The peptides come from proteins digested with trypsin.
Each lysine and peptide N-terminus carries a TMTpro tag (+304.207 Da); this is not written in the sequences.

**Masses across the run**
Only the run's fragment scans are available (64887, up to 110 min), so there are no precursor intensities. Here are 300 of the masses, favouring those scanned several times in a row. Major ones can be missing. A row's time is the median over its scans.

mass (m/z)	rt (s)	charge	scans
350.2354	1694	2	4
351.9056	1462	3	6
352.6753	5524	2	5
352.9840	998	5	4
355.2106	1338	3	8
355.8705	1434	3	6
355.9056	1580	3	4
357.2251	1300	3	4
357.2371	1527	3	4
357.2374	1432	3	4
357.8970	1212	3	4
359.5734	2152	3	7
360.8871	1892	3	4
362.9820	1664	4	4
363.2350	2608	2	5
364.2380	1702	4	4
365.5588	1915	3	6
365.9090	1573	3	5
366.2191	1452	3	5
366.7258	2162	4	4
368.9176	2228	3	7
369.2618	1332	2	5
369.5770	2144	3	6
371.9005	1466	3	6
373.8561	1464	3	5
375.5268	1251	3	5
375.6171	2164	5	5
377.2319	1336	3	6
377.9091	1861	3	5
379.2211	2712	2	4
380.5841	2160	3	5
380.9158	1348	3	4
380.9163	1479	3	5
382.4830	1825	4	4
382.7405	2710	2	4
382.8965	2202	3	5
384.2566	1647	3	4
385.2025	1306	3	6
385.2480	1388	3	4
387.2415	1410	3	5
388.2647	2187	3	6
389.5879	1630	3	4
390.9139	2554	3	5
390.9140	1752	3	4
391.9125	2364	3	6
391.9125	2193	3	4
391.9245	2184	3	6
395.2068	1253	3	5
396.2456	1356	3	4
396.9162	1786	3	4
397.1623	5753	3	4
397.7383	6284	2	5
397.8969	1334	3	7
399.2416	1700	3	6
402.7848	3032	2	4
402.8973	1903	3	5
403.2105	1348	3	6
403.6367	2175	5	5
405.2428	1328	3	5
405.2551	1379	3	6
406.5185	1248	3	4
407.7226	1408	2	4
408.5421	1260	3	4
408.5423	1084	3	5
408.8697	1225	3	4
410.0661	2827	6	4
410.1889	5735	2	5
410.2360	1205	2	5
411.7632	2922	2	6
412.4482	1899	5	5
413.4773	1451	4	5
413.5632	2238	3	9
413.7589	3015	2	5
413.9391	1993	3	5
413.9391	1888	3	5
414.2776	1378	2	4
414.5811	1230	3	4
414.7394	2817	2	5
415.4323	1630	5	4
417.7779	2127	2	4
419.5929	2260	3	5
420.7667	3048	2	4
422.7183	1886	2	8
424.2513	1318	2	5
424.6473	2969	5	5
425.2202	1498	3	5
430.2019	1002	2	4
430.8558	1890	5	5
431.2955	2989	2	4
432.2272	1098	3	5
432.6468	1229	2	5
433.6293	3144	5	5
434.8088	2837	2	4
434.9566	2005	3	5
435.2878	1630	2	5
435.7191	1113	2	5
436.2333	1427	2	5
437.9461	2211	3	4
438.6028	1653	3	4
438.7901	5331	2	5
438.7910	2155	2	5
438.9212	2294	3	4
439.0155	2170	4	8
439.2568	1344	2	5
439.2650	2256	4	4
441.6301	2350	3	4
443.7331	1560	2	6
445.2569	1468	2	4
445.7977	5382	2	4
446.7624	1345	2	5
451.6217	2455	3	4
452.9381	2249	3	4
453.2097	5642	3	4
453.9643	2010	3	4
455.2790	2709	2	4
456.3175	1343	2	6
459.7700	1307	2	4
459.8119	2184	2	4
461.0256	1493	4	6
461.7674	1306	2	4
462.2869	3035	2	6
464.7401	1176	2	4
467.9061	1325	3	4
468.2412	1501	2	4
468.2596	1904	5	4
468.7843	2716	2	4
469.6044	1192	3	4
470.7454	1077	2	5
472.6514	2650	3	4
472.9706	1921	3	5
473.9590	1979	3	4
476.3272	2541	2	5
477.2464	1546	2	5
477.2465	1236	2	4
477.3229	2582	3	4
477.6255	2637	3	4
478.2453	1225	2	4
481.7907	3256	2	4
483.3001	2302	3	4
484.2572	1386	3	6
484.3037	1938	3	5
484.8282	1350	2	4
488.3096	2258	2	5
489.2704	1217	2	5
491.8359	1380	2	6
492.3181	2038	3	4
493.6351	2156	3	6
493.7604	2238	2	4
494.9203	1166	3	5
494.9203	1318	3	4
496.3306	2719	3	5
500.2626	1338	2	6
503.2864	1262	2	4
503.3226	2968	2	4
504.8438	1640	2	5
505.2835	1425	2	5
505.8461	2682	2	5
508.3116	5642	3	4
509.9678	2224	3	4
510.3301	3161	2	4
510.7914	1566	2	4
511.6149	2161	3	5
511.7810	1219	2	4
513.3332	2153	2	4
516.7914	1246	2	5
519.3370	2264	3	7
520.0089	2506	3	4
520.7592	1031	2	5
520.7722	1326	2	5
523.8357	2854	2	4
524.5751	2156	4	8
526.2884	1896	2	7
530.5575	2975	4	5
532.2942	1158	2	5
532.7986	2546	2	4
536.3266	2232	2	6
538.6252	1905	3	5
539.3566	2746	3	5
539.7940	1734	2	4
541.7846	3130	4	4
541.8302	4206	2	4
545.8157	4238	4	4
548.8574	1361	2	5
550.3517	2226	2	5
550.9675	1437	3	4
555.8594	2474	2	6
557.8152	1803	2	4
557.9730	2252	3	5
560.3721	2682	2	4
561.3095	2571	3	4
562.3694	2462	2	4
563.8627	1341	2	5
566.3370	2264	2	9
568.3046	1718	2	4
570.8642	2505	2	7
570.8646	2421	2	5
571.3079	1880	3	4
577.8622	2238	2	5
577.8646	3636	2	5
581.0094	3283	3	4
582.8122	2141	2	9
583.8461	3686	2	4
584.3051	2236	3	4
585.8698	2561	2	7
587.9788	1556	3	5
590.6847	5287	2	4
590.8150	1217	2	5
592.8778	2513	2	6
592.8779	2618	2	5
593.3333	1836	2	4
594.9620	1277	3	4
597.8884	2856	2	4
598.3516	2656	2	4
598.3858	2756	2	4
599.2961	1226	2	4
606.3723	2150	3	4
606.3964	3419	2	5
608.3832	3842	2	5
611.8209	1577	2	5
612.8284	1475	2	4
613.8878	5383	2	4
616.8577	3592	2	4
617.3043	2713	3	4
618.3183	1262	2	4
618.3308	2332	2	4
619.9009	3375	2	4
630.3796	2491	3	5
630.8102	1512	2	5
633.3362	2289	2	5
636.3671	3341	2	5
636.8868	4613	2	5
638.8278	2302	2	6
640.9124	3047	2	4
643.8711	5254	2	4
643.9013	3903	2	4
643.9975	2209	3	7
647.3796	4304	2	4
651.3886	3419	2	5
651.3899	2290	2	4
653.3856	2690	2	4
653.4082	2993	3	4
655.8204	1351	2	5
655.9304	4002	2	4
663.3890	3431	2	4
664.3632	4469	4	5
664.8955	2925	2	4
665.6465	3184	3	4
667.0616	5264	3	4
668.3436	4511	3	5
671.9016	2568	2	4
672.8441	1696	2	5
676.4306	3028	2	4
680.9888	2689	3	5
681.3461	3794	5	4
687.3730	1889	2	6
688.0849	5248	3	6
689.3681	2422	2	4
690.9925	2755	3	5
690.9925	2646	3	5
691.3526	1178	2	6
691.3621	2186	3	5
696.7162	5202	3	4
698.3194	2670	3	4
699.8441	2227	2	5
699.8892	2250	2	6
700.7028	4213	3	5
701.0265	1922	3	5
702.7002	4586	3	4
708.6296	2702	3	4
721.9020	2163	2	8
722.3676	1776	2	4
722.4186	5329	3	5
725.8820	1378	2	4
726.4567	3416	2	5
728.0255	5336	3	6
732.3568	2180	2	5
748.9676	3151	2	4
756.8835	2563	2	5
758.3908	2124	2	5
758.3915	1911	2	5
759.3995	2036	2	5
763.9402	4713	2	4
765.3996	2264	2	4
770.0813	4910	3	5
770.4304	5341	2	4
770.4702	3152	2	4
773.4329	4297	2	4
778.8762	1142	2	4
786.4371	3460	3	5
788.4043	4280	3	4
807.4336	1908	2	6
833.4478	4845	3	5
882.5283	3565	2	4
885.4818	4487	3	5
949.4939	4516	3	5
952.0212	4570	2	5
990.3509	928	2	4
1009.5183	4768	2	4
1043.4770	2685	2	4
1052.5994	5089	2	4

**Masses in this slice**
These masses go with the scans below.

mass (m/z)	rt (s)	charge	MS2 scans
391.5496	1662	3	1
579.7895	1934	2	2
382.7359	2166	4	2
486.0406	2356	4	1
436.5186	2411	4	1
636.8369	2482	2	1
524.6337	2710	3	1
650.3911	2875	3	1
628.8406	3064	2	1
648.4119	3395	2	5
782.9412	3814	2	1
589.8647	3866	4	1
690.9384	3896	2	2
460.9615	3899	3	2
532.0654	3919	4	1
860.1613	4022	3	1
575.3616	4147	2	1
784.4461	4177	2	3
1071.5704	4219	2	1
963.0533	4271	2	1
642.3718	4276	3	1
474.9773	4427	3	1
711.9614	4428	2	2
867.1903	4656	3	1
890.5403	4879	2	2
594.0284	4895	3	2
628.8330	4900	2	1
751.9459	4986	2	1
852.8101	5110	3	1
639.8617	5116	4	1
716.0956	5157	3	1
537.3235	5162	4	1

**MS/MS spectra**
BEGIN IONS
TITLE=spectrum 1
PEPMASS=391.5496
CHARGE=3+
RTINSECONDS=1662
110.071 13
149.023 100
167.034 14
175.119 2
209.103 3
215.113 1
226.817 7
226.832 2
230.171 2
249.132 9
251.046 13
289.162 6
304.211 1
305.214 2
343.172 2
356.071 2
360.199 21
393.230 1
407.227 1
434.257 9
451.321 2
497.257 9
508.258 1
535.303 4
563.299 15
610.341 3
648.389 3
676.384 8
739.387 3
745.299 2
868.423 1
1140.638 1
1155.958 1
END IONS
Identified fragments:
y4: 360.199
b2: 563.299
immonium H: 110.071
y5 2+: 249.132
y5: 497.257
b1: 434.257
b3: 676.384
y3: 289.162
a2: 535.303
a3: 648.389
y6: 610.341
internal HA: 209.103
y7: 739.387
intact tag: 305.214
y1: 175.119
y4-NH3: 343.172
b4 2+: 407.227
y2-NH3: 215.113
Top hit: Q(deam)ELHAGGR
Conf.: 99%

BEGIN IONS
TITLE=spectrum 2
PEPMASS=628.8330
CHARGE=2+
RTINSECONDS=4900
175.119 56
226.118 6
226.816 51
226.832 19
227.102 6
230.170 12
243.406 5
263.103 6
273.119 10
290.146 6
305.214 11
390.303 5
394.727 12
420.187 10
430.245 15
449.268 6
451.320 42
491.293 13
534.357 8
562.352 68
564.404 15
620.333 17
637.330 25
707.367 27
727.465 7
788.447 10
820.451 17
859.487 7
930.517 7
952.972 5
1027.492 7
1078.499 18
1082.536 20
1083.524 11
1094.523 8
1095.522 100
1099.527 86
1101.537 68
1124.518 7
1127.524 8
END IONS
Identified fragments:
y1: 175.119
b3: 707.367
y5: 637.330
b6: 1082.536
b4: 820.451
b2: 620.333
b1: 491.293
intact tag: 305.214
y2-NH3: 273.119
y3-NH3: 420.187
y2: 290.146
Top hit: WESLFDR
Conf.: 99%

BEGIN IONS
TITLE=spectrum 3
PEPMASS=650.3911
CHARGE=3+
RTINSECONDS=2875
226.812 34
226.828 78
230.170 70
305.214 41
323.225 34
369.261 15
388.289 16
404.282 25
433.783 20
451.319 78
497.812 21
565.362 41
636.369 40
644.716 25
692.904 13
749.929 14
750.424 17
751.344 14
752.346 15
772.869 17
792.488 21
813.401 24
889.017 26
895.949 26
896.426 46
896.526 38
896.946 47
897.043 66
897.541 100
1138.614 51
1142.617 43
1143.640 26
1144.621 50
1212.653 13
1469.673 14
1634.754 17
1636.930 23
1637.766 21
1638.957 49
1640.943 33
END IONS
Identified fragments:
y1: 451.319
y2: 565.362
intact tag: 305.214
b5 2+: 636.369
parent-NH3 3+: 644.716
y4: 792.488
b3 2+: 497.812
b2 2+: 433.783
b1 2+: 369.261
b7 2+: 749.929
b6 2+: 692.904
y7: 1212.653
Top hit: KEQYNLNK
Conf.: 99%

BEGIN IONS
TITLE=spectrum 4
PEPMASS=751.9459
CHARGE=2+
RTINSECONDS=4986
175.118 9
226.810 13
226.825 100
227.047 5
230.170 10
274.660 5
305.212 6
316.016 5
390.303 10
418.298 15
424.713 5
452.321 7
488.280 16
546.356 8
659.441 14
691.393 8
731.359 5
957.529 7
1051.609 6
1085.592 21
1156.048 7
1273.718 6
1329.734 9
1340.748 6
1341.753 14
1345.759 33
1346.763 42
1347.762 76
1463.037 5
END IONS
Identified fragments:
y9: 1085.592
y4: 488.280
b1: 418.298
b3: 659.441
a1: 390.303
y1: 175.118
b2: 546.356
y8: 957.529
intact tag: 305.212
y6: 731.359
Top hit: LQIINELAER
Conf.: 99%

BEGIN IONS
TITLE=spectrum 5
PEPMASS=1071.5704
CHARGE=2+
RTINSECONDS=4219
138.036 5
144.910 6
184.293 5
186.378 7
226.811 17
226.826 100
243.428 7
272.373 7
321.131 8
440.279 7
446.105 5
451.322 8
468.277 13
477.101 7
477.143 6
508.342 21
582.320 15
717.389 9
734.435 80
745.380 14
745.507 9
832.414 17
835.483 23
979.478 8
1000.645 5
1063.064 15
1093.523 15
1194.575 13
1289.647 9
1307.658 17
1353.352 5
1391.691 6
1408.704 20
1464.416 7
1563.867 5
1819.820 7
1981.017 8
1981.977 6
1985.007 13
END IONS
Identified fragments:
y4: 734.435
y5: 835.483
y2: 508.342
b9: 1408.704
b8: 1307.658
b4: 832.414
parent-NH3 2+: 1063.064
b2: 582.320
b6: 1093.523
b3: 745.380
b7: 1194.575
b1: 468.277
a3: 717.389
b8-H2O: 1289.647
y1: 451.322
b5: 979.478
a1: 440.279
Top hit: YNYSFNTLTPEGK
Conf.: 99%

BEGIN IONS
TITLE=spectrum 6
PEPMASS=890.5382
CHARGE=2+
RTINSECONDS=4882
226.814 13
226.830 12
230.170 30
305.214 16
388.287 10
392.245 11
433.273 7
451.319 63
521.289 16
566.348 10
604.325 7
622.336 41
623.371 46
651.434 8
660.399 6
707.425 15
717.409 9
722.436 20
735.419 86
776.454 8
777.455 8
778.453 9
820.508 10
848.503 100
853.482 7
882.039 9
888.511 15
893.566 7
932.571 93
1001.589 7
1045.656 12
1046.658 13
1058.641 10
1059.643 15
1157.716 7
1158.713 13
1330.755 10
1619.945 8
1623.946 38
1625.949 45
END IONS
Identified fragments:
b5: 848.503
y6: 932.571
b4: 735.419
y1: 451.319
y3: 623.371
b3: 622.336
y4: 722.436
b2: 521.289
intact tag: 305.214
a4: 707.425
y7 M+1: 1046.658
y7: 1045.656
b1: 392.245
b7: 1058.641
a5: 820.508
y2: 566.348
b4-H2O: 717.409
b8: 1157.716
b3-H2O: 604.325
Top hit: SETLLPLVGDK
Conf.: 99%

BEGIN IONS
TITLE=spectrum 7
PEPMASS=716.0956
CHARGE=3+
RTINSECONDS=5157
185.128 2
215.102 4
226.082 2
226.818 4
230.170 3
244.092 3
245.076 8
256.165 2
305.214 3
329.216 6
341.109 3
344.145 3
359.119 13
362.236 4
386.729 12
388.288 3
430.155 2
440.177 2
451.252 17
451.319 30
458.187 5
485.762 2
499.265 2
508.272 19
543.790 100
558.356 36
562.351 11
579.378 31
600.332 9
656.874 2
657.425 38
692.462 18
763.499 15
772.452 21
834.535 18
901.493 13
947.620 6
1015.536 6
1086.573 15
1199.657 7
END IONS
Identified fragments:
b4: 657.425
b3: 558.356
y2: 579.378
y1: 451.319
b5: 772.452
y3: 692.462
y5: 834.535
b8: 1086.573
y4: 763.499
b6: 901.493
internal DEN: 359.119
y2-NH3: 562.351
internal DE: 245.076
b9: 1199.657
y6: 947.620
b7: 1015.536
internal VDEN: 458.187
internal VD: 215.102
b1: 362.236
internal VDE: 344.145
internal EN: 244.092
intact tag: 305.214
internal DEN-H2O: 341.109
internal EN-H2O: 226.082
internal AL: 185.128
internal IAA: 256.165
internal DENA: 430.155
Top hit: GPVVDENALIAALQK
Conf.: 99%

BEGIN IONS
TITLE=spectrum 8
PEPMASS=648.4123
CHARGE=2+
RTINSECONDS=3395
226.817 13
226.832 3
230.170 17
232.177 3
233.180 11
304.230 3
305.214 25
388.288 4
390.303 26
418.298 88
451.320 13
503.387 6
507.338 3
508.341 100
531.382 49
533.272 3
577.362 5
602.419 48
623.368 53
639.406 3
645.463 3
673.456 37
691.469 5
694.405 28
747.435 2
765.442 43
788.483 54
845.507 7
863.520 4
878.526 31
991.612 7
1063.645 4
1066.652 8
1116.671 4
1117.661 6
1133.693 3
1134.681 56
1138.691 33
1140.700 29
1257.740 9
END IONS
Identified fragments:
y2: 508.341
b1: 418.298
b5: 788.483
y3: 623.368
b2: 531.382
b3: 602.419
y5: 765.442
b4: 673.456
y6: 878.526
y4: 694.405
a1: 390.303
intact tag: 305.214
y1: 451.320
b6: 845.507
a2: 503.387
a4: 645.463
parent-H2O 2+: 639.406
Top hit: LIAAN(deam)GK
Conf.: 99%

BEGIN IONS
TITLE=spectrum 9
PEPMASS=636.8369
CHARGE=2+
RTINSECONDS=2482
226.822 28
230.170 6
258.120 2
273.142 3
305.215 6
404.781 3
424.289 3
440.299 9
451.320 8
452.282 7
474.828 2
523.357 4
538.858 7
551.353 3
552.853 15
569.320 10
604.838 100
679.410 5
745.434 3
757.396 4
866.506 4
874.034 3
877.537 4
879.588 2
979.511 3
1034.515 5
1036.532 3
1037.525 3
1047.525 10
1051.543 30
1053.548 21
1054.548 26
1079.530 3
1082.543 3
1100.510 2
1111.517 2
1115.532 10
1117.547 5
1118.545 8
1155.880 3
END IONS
Identified fragments:
parent-CH4SO 2+: 604.838
b1: 452.282
intact tag: 305.215
b3: 679.410
a2: 523.357
y7-CH4SO: 757.396
b2: 551.353
a1: 424.289
Top hit: FVQTNM(ox)GR
Conf.: 90%

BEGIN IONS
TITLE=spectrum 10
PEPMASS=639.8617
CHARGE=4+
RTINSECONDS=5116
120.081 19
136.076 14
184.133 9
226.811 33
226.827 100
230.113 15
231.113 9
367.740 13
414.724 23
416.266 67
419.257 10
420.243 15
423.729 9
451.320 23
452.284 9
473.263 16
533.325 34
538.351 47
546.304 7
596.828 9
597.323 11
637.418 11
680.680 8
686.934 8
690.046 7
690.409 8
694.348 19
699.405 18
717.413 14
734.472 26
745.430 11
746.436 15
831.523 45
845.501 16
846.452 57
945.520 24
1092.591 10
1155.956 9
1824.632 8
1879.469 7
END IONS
Identified fragments:
y5 2+: 416.266
b5: 846.452
y2: 538.351
y5: 831.523
b2: 533.325
y4: 734.472
b6: 945.520
y1: 451.320
immonium F: 120.081
b4-H2O: 699.405
internal TQ: 230.113
b1: 420.243
b4: 717.413
immonium Y: 136.076
y4 2+: 367.740
y3: 637.418
b7: 1092.591
Top hit: DLPSEVFTQIYQPPVSK
Conf.: 99%

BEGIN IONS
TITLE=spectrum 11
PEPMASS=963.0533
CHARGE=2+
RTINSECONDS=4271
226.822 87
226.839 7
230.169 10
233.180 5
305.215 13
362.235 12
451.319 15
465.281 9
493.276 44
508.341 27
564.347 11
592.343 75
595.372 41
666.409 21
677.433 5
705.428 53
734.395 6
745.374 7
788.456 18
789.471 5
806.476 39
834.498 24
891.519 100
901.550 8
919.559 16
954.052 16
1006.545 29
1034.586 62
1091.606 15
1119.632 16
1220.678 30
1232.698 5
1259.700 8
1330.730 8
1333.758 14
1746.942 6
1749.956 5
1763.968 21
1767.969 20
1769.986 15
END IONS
Identified fragments:
y7: 891.519
b3: 592.343
b7: 1034.586
b4: 705.428
b2: 493.276
y3: 595.372
b5: 806.476
y10: 1220.678
y8: 1006.545
y2: 508.341
y6: 834.498
y4: 666.409
parent-H2O 2+: 954.052
b6: 919.559
y9: 1119.632
y1: 451.319
b8: 1091.606
y11: 1333.758
intact tag: 305.215
b1: 362.235
a3: 564.347
a2: 465.281
b6-H2O: 901.550
b11: 1330.730
b10: 1259.700
a4: 677.433
Top hit: GMVITIDGPAASGK
Conf.: 99%

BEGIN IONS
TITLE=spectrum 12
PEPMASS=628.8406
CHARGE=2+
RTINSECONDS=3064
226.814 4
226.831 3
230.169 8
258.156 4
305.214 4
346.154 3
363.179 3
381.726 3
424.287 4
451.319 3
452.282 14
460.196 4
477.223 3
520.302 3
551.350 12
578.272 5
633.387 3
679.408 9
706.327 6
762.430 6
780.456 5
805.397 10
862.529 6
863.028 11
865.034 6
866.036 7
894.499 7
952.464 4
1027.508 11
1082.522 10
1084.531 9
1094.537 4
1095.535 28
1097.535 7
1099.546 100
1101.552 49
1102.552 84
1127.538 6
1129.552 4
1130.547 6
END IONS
Compared with scan 9, the neutral mass is about 15.99 Da lighter. The peaks in common include scan 9's b1, b2 and b3.
Identified fragments:
b1: 452.282
b2: 551.350
y7: 805.397
b3: 679.408
b5: 894.499
y6: 706.327
b4: 780.456
y5: 578.272
y4-NH3: 460.196
intact tag: 305.214
a1: 424.287
y3-NH3: 346.154
y3: 363.179
y4: 477.223
Top hit: FVQTNMGR
Conf.: 99%

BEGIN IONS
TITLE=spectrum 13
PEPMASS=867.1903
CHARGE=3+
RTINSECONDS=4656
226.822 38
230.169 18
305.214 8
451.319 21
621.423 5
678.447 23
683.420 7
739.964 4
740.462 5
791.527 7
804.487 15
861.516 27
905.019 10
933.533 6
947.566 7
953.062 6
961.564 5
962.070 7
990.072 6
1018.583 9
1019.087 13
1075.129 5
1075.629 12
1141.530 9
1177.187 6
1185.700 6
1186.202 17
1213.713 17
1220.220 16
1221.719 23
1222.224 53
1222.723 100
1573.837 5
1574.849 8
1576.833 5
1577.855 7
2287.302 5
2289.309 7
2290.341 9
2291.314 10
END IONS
Identified fragments:
b9 2+: 861.516
y4: 678.447
y1: 451.319
b4: 804.487
b13 2+ M+1: 1019.087
b14 2+ M+1: 1075.629
b10 2+: 905.019
b13 2+: 1018.583
intact tag: 305.214
y5: 791.527
b6 2+: 683.420
b11 2+ M+1: 962.070
b12 2+: 990.072
b5: 933.533
y3: 621.423
b14 2+: 1075.129
b7 2+ M+1: 740.462
b11 2+: 961.564
b7 2+: 739.964
Top hit: TRELEKLENSLGGIK
Conf.: 99%

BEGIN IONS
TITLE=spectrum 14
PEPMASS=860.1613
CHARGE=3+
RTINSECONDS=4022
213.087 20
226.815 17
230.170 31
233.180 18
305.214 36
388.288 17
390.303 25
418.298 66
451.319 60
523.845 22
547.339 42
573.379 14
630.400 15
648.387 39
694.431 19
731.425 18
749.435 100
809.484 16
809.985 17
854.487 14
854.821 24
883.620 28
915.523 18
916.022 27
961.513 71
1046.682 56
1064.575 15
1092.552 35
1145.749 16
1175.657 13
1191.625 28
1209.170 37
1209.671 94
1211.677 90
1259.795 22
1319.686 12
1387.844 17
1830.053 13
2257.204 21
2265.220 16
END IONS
Identified fragments:
b4: 749.435
b6: 961.513
b1: 418.298
y1: 451.319
y3: 1046.682
b2: 547.339
b3: 648.387
intact tag: 305.214
b7: 1092.552
b8: 1191.625
y2: 883.620
y10 2+ M+1: 916.022
a1: 390.303
parent-NH3 3+ M+1: 854.821
y5: 1259.795
y3 2+: 523.845
internal PD: 213.087
y6 2+: 694.431
y10 2+: 915.523
b4-H2O: 731.425
y8 2+ M+1: 809.985
y6: 1387.844
y4: 1145.749
y8 2+: 809.484
y5 2+: 630.400
b13 2+: 1064.575
y4 2+: 573.379
parent-NH3 3+: 854.487
y10: 1830.053
b9: 1319.686
Top hit: IETTPDMVQNVYKK
Conf.: 99%

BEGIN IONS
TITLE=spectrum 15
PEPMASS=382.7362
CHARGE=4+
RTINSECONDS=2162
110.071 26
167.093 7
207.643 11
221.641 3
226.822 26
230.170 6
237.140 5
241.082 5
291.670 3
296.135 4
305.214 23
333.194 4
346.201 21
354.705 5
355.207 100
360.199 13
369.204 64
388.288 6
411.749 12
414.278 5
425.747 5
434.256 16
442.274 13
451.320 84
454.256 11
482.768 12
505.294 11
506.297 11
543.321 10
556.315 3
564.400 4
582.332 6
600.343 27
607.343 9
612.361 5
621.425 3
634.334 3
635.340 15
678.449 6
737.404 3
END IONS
Identified fragments:
y1: 451.320
b4 2+: 369.204
b3: 600.343
immonium H: 110.071
intact tag: 305.214
b4-H2O 2+: 360.199
b1: 442.274
b7 2+: 482.768
b6 2+: 454.256
b2: 543.321
b3-H2O: 582.332
y4: 678.449
b5 2+: 425.747
a1: 414.278
internal TGH: 296.135
y2: 564.400
y3: 621.425
b1 2+: 221.641
b4: 737.404
b3-H2O 2+: 291.670
Top hit: HTGHIGGIK
Conf.: 99%

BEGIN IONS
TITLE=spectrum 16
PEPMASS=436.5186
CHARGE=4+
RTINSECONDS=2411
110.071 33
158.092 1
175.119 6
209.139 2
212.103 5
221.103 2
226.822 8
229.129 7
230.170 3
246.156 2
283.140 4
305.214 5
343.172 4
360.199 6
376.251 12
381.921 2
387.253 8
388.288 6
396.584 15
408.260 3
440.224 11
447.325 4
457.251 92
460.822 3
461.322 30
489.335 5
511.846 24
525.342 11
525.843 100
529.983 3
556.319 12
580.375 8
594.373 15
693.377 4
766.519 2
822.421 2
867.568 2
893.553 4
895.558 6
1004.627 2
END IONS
Identified fragments:
b4 2+: 525.843
y4: 457.251
immonium H: 110.071
b3 2+: 461.322
b5 3+: 396.584
b5 2+: 594.373
b1: 376.251
y5: 556.319
y4-NH3: 440.224
y4 2+: 229.129
y1: 175.119
y3: 360.199
intact tag: 305.214
b2: 489.335
internal PN: 212.103
y6: 693.377
y3-NH3: 343.172
internal PNA: 283.140
y2: 246.156
y7: 822.421
y1-NH3: 158.092
Top hit: ALKEHVPNAR
Conf.: 99%

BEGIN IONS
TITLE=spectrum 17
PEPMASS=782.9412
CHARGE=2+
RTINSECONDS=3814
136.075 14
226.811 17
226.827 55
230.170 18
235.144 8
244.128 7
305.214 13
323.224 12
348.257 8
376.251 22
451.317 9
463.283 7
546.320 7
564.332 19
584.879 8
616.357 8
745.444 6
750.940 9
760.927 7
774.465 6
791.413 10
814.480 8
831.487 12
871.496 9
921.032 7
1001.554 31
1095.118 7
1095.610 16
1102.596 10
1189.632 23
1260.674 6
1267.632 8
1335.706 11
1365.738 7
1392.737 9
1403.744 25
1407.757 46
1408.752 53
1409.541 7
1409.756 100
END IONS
Identified fragments:
y11: 1001.554
y13: 1189.632
b1: 376.251
b3: 564.332
intact tag: 305.214
b6: 831.487
y12: 1102.596
y9: 791.413
a1: 348.257
b2: 463.283
b3-H2O: 546.320
b5: 774.465
Top hit: ASTPLGVGGFGAAR
Conf.: 90%

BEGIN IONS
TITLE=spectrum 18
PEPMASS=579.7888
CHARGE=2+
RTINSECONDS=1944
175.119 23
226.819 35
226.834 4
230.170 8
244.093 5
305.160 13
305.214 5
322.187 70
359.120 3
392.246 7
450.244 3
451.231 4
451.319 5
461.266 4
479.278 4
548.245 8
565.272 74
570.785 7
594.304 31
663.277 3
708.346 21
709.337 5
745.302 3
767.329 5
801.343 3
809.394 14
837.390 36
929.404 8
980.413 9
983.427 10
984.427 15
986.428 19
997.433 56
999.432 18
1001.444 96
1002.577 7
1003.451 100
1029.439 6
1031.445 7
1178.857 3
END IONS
Identified fragments:
y4: 565.272
y2: 322.187
b5: 837.390
b3: 594.304
y1: 175.119
b4: 708.346
a5: 809.394
y2-NH3: 305.160
y4-NH3: 548.245
b1: 392.246
parent-H2O 2+: 570.785
intact tag: 305.214
internal NQ(deam): 244.093
y6: 767.329
b2: 479.278
y3: 451.231
b2-H2O: 461.266
y5-NH3: 663.277
internal DNQ(deam): 359.120
Top hit: SSDNQ(deam)FR
Conf.: 99%

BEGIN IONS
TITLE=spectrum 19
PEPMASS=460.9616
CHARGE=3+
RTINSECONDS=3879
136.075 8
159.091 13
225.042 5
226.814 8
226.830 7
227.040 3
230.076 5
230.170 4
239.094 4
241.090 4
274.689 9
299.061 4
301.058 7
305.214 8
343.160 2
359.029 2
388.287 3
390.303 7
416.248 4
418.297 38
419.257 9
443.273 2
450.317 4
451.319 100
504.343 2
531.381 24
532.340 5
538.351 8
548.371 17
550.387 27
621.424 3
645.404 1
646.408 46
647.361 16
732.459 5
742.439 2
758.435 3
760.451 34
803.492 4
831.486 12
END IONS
Identified fragments:
y1: 451.319
b3: 646.408
b1: 418.297
b4: 760.451
y2: 550.387
b2: 531.381
b5: 831.486
intact tag: 305.214
a1: 390.303
a4: 732.459
internal DN: 230.076
a5: 803.492
y3: 621.424
b4-H2O: 742.439
internal LDN: 343.160
Top hit: LLDNAVK
Conf.: 98%

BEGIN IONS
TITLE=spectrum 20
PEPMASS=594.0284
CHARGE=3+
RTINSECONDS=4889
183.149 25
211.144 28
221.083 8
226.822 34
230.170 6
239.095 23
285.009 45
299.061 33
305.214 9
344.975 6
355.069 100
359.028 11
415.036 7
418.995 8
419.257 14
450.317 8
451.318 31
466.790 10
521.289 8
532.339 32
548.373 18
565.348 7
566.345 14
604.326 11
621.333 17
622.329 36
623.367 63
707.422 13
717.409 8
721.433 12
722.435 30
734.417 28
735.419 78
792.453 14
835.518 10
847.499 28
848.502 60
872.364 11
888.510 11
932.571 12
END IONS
Same neutral mass as scan 6, at another charge and at about the same time. Shared peaks include that scan's b3, b4, b5, y1, y2, y3, y4 and y6.
Identified fragments:
b4: 735.419
y3: 623.367
b5: 848.502
b3: 622.329
y1: 451.318
y4: 722.435
internal LP: 211.144
internal LP-CO: 183.149
y2: 566.345
a4: 707.422
y6: 932.571
b3-H2O: 604.326
y6 2+: 466.790
y5: 835.518
intact tag: 305.214
b2: 521.289
b4-H2O: 717.409
Top hit: SETLLPLVGDK
Conf.: 99%

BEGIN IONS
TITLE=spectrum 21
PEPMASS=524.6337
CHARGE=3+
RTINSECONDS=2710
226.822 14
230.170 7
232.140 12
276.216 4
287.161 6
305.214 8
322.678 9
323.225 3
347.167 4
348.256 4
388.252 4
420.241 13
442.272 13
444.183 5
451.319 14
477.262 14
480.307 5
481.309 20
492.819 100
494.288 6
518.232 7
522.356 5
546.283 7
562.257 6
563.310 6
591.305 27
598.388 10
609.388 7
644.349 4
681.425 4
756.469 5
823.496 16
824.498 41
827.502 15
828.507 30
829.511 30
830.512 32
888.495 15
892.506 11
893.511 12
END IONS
Identified fragments:
y1: 451.319
b1: 442.272
b3 2+: 322.678
intact tag: 305.214
y3: 609.388
b2 2+: 287.161
y2: 522.356
b3: 644.349
Top hit: HMAYGVSAK
Conf.: 90%

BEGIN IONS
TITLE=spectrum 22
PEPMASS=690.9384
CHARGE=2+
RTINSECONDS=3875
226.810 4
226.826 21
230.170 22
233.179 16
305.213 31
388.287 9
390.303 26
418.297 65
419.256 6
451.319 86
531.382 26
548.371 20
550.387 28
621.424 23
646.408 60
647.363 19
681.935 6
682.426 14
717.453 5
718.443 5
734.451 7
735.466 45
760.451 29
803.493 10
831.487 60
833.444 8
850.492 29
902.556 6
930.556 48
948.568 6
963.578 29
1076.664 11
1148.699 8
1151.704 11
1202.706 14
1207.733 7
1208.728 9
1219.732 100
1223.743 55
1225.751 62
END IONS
Same neutral mass as scan 19, in a different charge state and at about the same time. The peaks in common include scan 19's b1, b2, b3, b4, b5, y1, y2 and y3.
Identified fragments:
y1: 451.319
b1: 418.297
b3: 646.408
b5: 831.487
b6: 930.556
y4: 735.466
intact tag: 305.213
y6: 963.578
b4: 760.451
y5: 850.492
y2: 550.387
a1: 390.303
b2: 531.382
y3: 621.424
parent-NH3 2+: 682.426
a5: 803.493
a6: 902.556
parent-H2O 2+: 681.935
y4-H2O: 717.453
y4-NH3: 718.443
Top hit: LLDNAVK
Conf.: 99%

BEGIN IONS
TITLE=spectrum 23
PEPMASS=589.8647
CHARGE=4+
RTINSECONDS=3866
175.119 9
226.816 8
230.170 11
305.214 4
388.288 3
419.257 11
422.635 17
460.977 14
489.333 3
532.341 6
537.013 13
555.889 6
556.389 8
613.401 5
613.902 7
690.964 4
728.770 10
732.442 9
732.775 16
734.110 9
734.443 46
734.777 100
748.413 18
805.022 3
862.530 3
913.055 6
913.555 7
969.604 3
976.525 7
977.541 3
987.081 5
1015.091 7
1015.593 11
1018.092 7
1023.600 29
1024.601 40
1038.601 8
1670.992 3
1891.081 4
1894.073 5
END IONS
Identified fragments:
b4: 748.413
y5 3+: 422.635
y6 3+: 460.977
y8 3+: 537.013
b1: 419.257
y1: 175.119
y10 2+ M+1: 913.555
b6: 976.525
b2: 532.341
y10 2+: 913.055
y6 2+: 690.964
intact tag: 305.214
y8 2+: 805.022
y11 2+: 969.604
y9 2+: 862.530
Top hit: NITDIDDKIIKR
Conf.: 99%

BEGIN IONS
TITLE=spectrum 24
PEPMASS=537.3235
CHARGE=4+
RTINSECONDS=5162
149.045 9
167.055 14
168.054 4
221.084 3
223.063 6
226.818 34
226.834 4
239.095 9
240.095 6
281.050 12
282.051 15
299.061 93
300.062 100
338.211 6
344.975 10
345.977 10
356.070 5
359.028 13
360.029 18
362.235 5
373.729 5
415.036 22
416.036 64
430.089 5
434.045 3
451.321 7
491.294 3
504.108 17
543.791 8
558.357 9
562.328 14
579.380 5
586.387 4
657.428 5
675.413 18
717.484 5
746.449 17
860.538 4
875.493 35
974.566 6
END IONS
Same neutral mass as scan 7, at another charge and at about the same time. Shared peaks include that scan's b1, b3, b4, y1 and y2.
Identified fragments:
b3: 558.357
y1: 451.321
b1: 362.235
y2: 579.380
b4: 657.428
Top hit: GPVVDENALIAALQK
Conf.: 90%

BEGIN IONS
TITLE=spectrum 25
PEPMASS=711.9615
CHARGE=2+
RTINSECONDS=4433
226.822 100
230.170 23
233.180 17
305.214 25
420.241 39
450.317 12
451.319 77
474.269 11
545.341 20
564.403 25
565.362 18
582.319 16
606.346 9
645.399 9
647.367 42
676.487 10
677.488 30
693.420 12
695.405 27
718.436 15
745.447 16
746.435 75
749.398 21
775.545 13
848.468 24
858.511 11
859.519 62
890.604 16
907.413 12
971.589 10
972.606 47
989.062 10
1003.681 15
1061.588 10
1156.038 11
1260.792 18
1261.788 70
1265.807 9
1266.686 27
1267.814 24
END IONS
Identified fragments:
y1: 451.319
b4: 746.435
b5: 859.519
b6: 972.606
b3: 647.367
b1: 420.241
y3: 677.488
intact tag: 305.214
y2: 564.403
y5: 890.604
a4: 718.436
y6: 1003.681
Top hit: DINVLIK
Conf.: 95%

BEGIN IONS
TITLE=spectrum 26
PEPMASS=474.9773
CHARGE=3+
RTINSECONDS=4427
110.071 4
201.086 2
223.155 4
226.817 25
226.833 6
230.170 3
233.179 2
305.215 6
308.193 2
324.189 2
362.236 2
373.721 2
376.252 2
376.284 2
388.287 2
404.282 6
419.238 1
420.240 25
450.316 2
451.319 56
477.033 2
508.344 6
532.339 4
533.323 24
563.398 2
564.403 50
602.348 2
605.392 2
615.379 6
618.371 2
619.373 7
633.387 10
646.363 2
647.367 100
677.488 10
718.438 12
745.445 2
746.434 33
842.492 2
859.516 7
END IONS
The same neutral mass as scan 25, in a different charge state and at about the same time. The peaks in common include that scan's b1, b3, b4, b5, y1, y2 and y3.
Identified fragments:
b3: 647.367
y1: 451.319
y2: 564.403
b4: 746.434
b1: 420.240
b2: 533.323
a4: 718.438
y3: 677.488
b5: 859.516
a3: 619.373
intact tag: 305.215
b5-NH3: 842.492
Top hit: DINVLIK
Conf.: 95%

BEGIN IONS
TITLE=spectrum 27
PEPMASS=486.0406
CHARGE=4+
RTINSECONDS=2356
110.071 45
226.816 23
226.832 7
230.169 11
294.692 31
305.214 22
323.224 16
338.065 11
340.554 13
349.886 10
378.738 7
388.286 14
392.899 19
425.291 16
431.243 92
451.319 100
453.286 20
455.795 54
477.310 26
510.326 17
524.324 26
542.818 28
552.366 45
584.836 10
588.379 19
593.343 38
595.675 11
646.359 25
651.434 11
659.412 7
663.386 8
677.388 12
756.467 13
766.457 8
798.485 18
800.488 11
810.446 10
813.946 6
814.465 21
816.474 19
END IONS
Identified fragments:
y1: 451.319
immonium H: 110.071
b5 2+: 593.343
y2 2+: 294.692
b4 2+: 542.818
intact tag: 305.214
y2: 588.379
y4: 756.467
b7 2+: 677.388
y4 2+: 378.738
y3: 659.412
Top hit: DKTMTPAHK
Conf.: 99%

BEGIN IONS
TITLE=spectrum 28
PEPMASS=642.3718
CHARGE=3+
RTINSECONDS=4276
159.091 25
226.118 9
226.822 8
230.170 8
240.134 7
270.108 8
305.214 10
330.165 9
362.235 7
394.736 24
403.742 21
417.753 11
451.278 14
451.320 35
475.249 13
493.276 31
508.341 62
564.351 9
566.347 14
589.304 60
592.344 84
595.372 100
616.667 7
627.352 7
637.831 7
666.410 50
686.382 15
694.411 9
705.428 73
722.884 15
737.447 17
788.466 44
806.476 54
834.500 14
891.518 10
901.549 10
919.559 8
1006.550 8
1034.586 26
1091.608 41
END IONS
Same neutral mass as scan 11, in a different charge state and at about the same time. Recurring here: scan 11's b8, y1, y2, y3, y4, y6, y7 and y8.
Identified fragments:
y3: 595.372
b3: 592.344
b4: 705.428
y2: 508.341
b5: 806.476
y4: 666.410
b5-H2O: 788.466
b8: 1091.608
y1: 451.320
b2: 493.276
b7: 1034.586
y5: 737.447
y6: 834.500
y6 2+: 417.753
b6-H2O: 901.549
y7: 891.518
intact tag: 305.214
internal TID: 330.165
internal GPA: 226.118
a3: 564.351
b6: 919.559
internal DGP: 270.108
y8: 1006.550
b1: 362.235
internal PAA: 240.134
Top hit: GMVITIDGPAASGK
Conf.: 99%

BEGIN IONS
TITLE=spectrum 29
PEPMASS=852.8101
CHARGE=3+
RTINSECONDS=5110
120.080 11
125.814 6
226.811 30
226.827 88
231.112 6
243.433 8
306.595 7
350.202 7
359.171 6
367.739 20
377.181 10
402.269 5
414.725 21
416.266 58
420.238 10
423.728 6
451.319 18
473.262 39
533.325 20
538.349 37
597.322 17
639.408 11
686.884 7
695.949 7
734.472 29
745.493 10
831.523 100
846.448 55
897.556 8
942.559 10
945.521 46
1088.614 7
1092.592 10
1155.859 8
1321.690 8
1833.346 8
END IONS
Same neutral mass as scan 10, in a different charge state and at about the same time. Shared peaks include that scan's b6, b7, y1, y2, y4, y4 2+, y5 and y5 2+.
Identified fragments:
y5: 831.523
y5 2+: 416.266
b5: 846.448
b6: 945.521
y2: 538.349
y4: 734.472
b2: 533.325
y4 2+: 367.739
y1: 451.319
immonium F: 120.080
b1: 420.238
b7: 1092.592
internal FTQ: 377.181
y6-NH3: 942.559
b9: 1321.690
internal FTQ-H2O: 359.171
Top hit: DLPSEVFTQIYQPPVSK
Conf.: 99%

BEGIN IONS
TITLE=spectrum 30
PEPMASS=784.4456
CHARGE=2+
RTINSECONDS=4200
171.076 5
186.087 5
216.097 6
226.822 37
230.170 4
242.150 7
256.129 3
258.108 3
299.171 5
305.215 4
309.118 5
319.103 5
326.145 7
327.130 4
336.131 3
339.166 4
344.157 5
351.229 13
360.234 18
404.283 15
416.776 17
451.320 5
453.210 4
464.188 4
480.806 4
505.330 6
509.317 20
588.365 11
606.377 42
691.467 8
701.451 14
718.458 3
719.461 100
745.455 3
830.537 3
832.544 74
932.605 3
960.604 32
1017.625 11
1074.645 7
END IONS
Identified fragments:
b4: 719.461
b5: 832.544
b3: 606.377
b6: 960.604
b1: 404.283
b4-H2O: 701.451
b3-H2O: 588.365
b7: 1017.625
a4: 691.467
b8: 1074.645
internal IQ: 242.150
b2: 505.330
internal GGT: 216.097
internal IQG: 299.171
internal QGGT: 344.157
internal QG: 186.087
intact tag: 305.215
a6: 932.605
Top hit: VTTIIQGGTSSVT
Conf.: 99%

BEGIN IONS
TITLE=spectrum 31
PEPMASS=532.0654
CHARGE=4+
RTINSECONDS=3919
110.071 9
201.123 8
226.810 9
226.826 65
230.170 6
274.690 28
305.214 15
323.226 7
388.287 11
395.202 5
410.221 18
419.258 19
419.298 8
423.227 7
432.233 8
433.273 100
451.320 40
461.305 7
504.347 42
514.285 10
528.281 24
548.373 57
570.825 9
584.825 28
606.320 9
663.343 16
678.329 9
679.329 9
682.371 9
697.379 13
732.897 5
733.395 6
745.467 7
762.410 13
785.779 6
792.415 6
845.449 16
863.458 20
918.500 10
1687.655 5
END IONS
Identified fragments:
y2: 548.373
y1: 451.320
y2 2+: 274.690
b7 2+: 584.825
b6 2+: 528.281
b4 2+: 410.221
intact tag: 305.214
b10 2+: 697.379
b5: 918.500
immonium H: 110.071
b3: 682.371
b11 2+ M+1: 733.395
b11 2+: 732.897
Top hit: YDVHVHLPAGAIPK
Conf.: 99%

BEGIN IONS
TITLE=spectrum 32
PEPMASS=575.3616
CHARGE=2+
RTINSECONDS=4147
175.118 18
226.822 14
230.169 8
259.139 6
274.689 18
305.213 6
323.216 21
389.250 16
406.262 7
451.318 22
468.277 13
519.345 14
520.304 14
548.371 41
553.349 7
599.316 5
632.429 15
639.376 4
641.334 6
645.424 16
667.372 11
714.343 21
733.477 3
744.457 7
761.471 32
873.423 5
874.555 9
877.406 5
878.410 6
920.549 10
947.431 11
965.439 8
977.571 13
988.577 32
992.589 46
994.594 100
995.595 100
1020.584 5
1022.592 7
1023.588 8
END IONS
Identified fragments:
b4: 761.471
y1: 175.118
y3: 389.250
b3: 632.429
b2: 519.345
b5: 874.555
b1: 406.262
y6: 744.457
y2-NH3: 259.139
intact tag: 305.213
a4: 733.477
Top hit: TLLELTR
Conf.: 80%

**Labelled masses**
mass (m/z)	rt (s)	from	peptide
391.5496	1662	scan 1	Q(deam)ELHAGGR
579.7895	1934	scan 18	SSDNQ(deam)FR
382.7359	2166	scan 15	HTGHIGGIK
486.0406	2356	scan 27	DKTMTPAHK
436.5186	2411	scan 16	ALKEHVPNAR
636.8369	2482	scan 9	FVQTNM(ox)GR
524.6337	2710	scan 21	HMAYGVSAK
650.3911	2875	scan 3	KEQYNLNK
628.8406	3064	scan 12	FVQTNMGR
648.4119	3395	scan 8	LIAAN(deam)GK
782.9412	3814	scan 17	ASTPLGVGGFGAAR
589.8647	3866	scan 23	NITDIDDKIIKR
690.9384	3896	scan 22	LLDNAVK
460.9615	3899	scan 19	LLDNAVK
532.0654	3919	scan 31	YDVHVHLPAGAIPK
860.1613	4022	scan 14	IETTPDMVQNVYKK
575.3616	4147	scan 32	TLLELTR (uncertain)
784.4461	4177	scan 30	VTTIIQGGTSSVT
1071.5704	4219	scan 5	YNYSFNTLTPEGK
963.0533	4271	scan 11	GMVITIDGPAASGK
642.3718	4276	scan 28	GMVITIDGPAASGK
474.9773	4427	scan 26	DINVLIK
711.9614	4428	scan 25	DINVLIK
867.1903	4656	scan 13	TRELEKLENSLGGIK
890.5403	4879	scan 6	SETLLPLVGDK
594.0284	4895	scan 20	SETLLPLVGDK
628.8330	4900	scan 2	WESLFDR
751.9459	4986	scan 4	LQIINELAER
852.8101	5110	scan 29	DLPSEVFTQIYQPPVSK
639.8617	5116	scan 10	DLPSEVFTQIYQPPVSK
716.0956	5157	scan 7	GPVVDENALIAALQK
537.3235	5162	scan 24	GPVVDENALIAALQK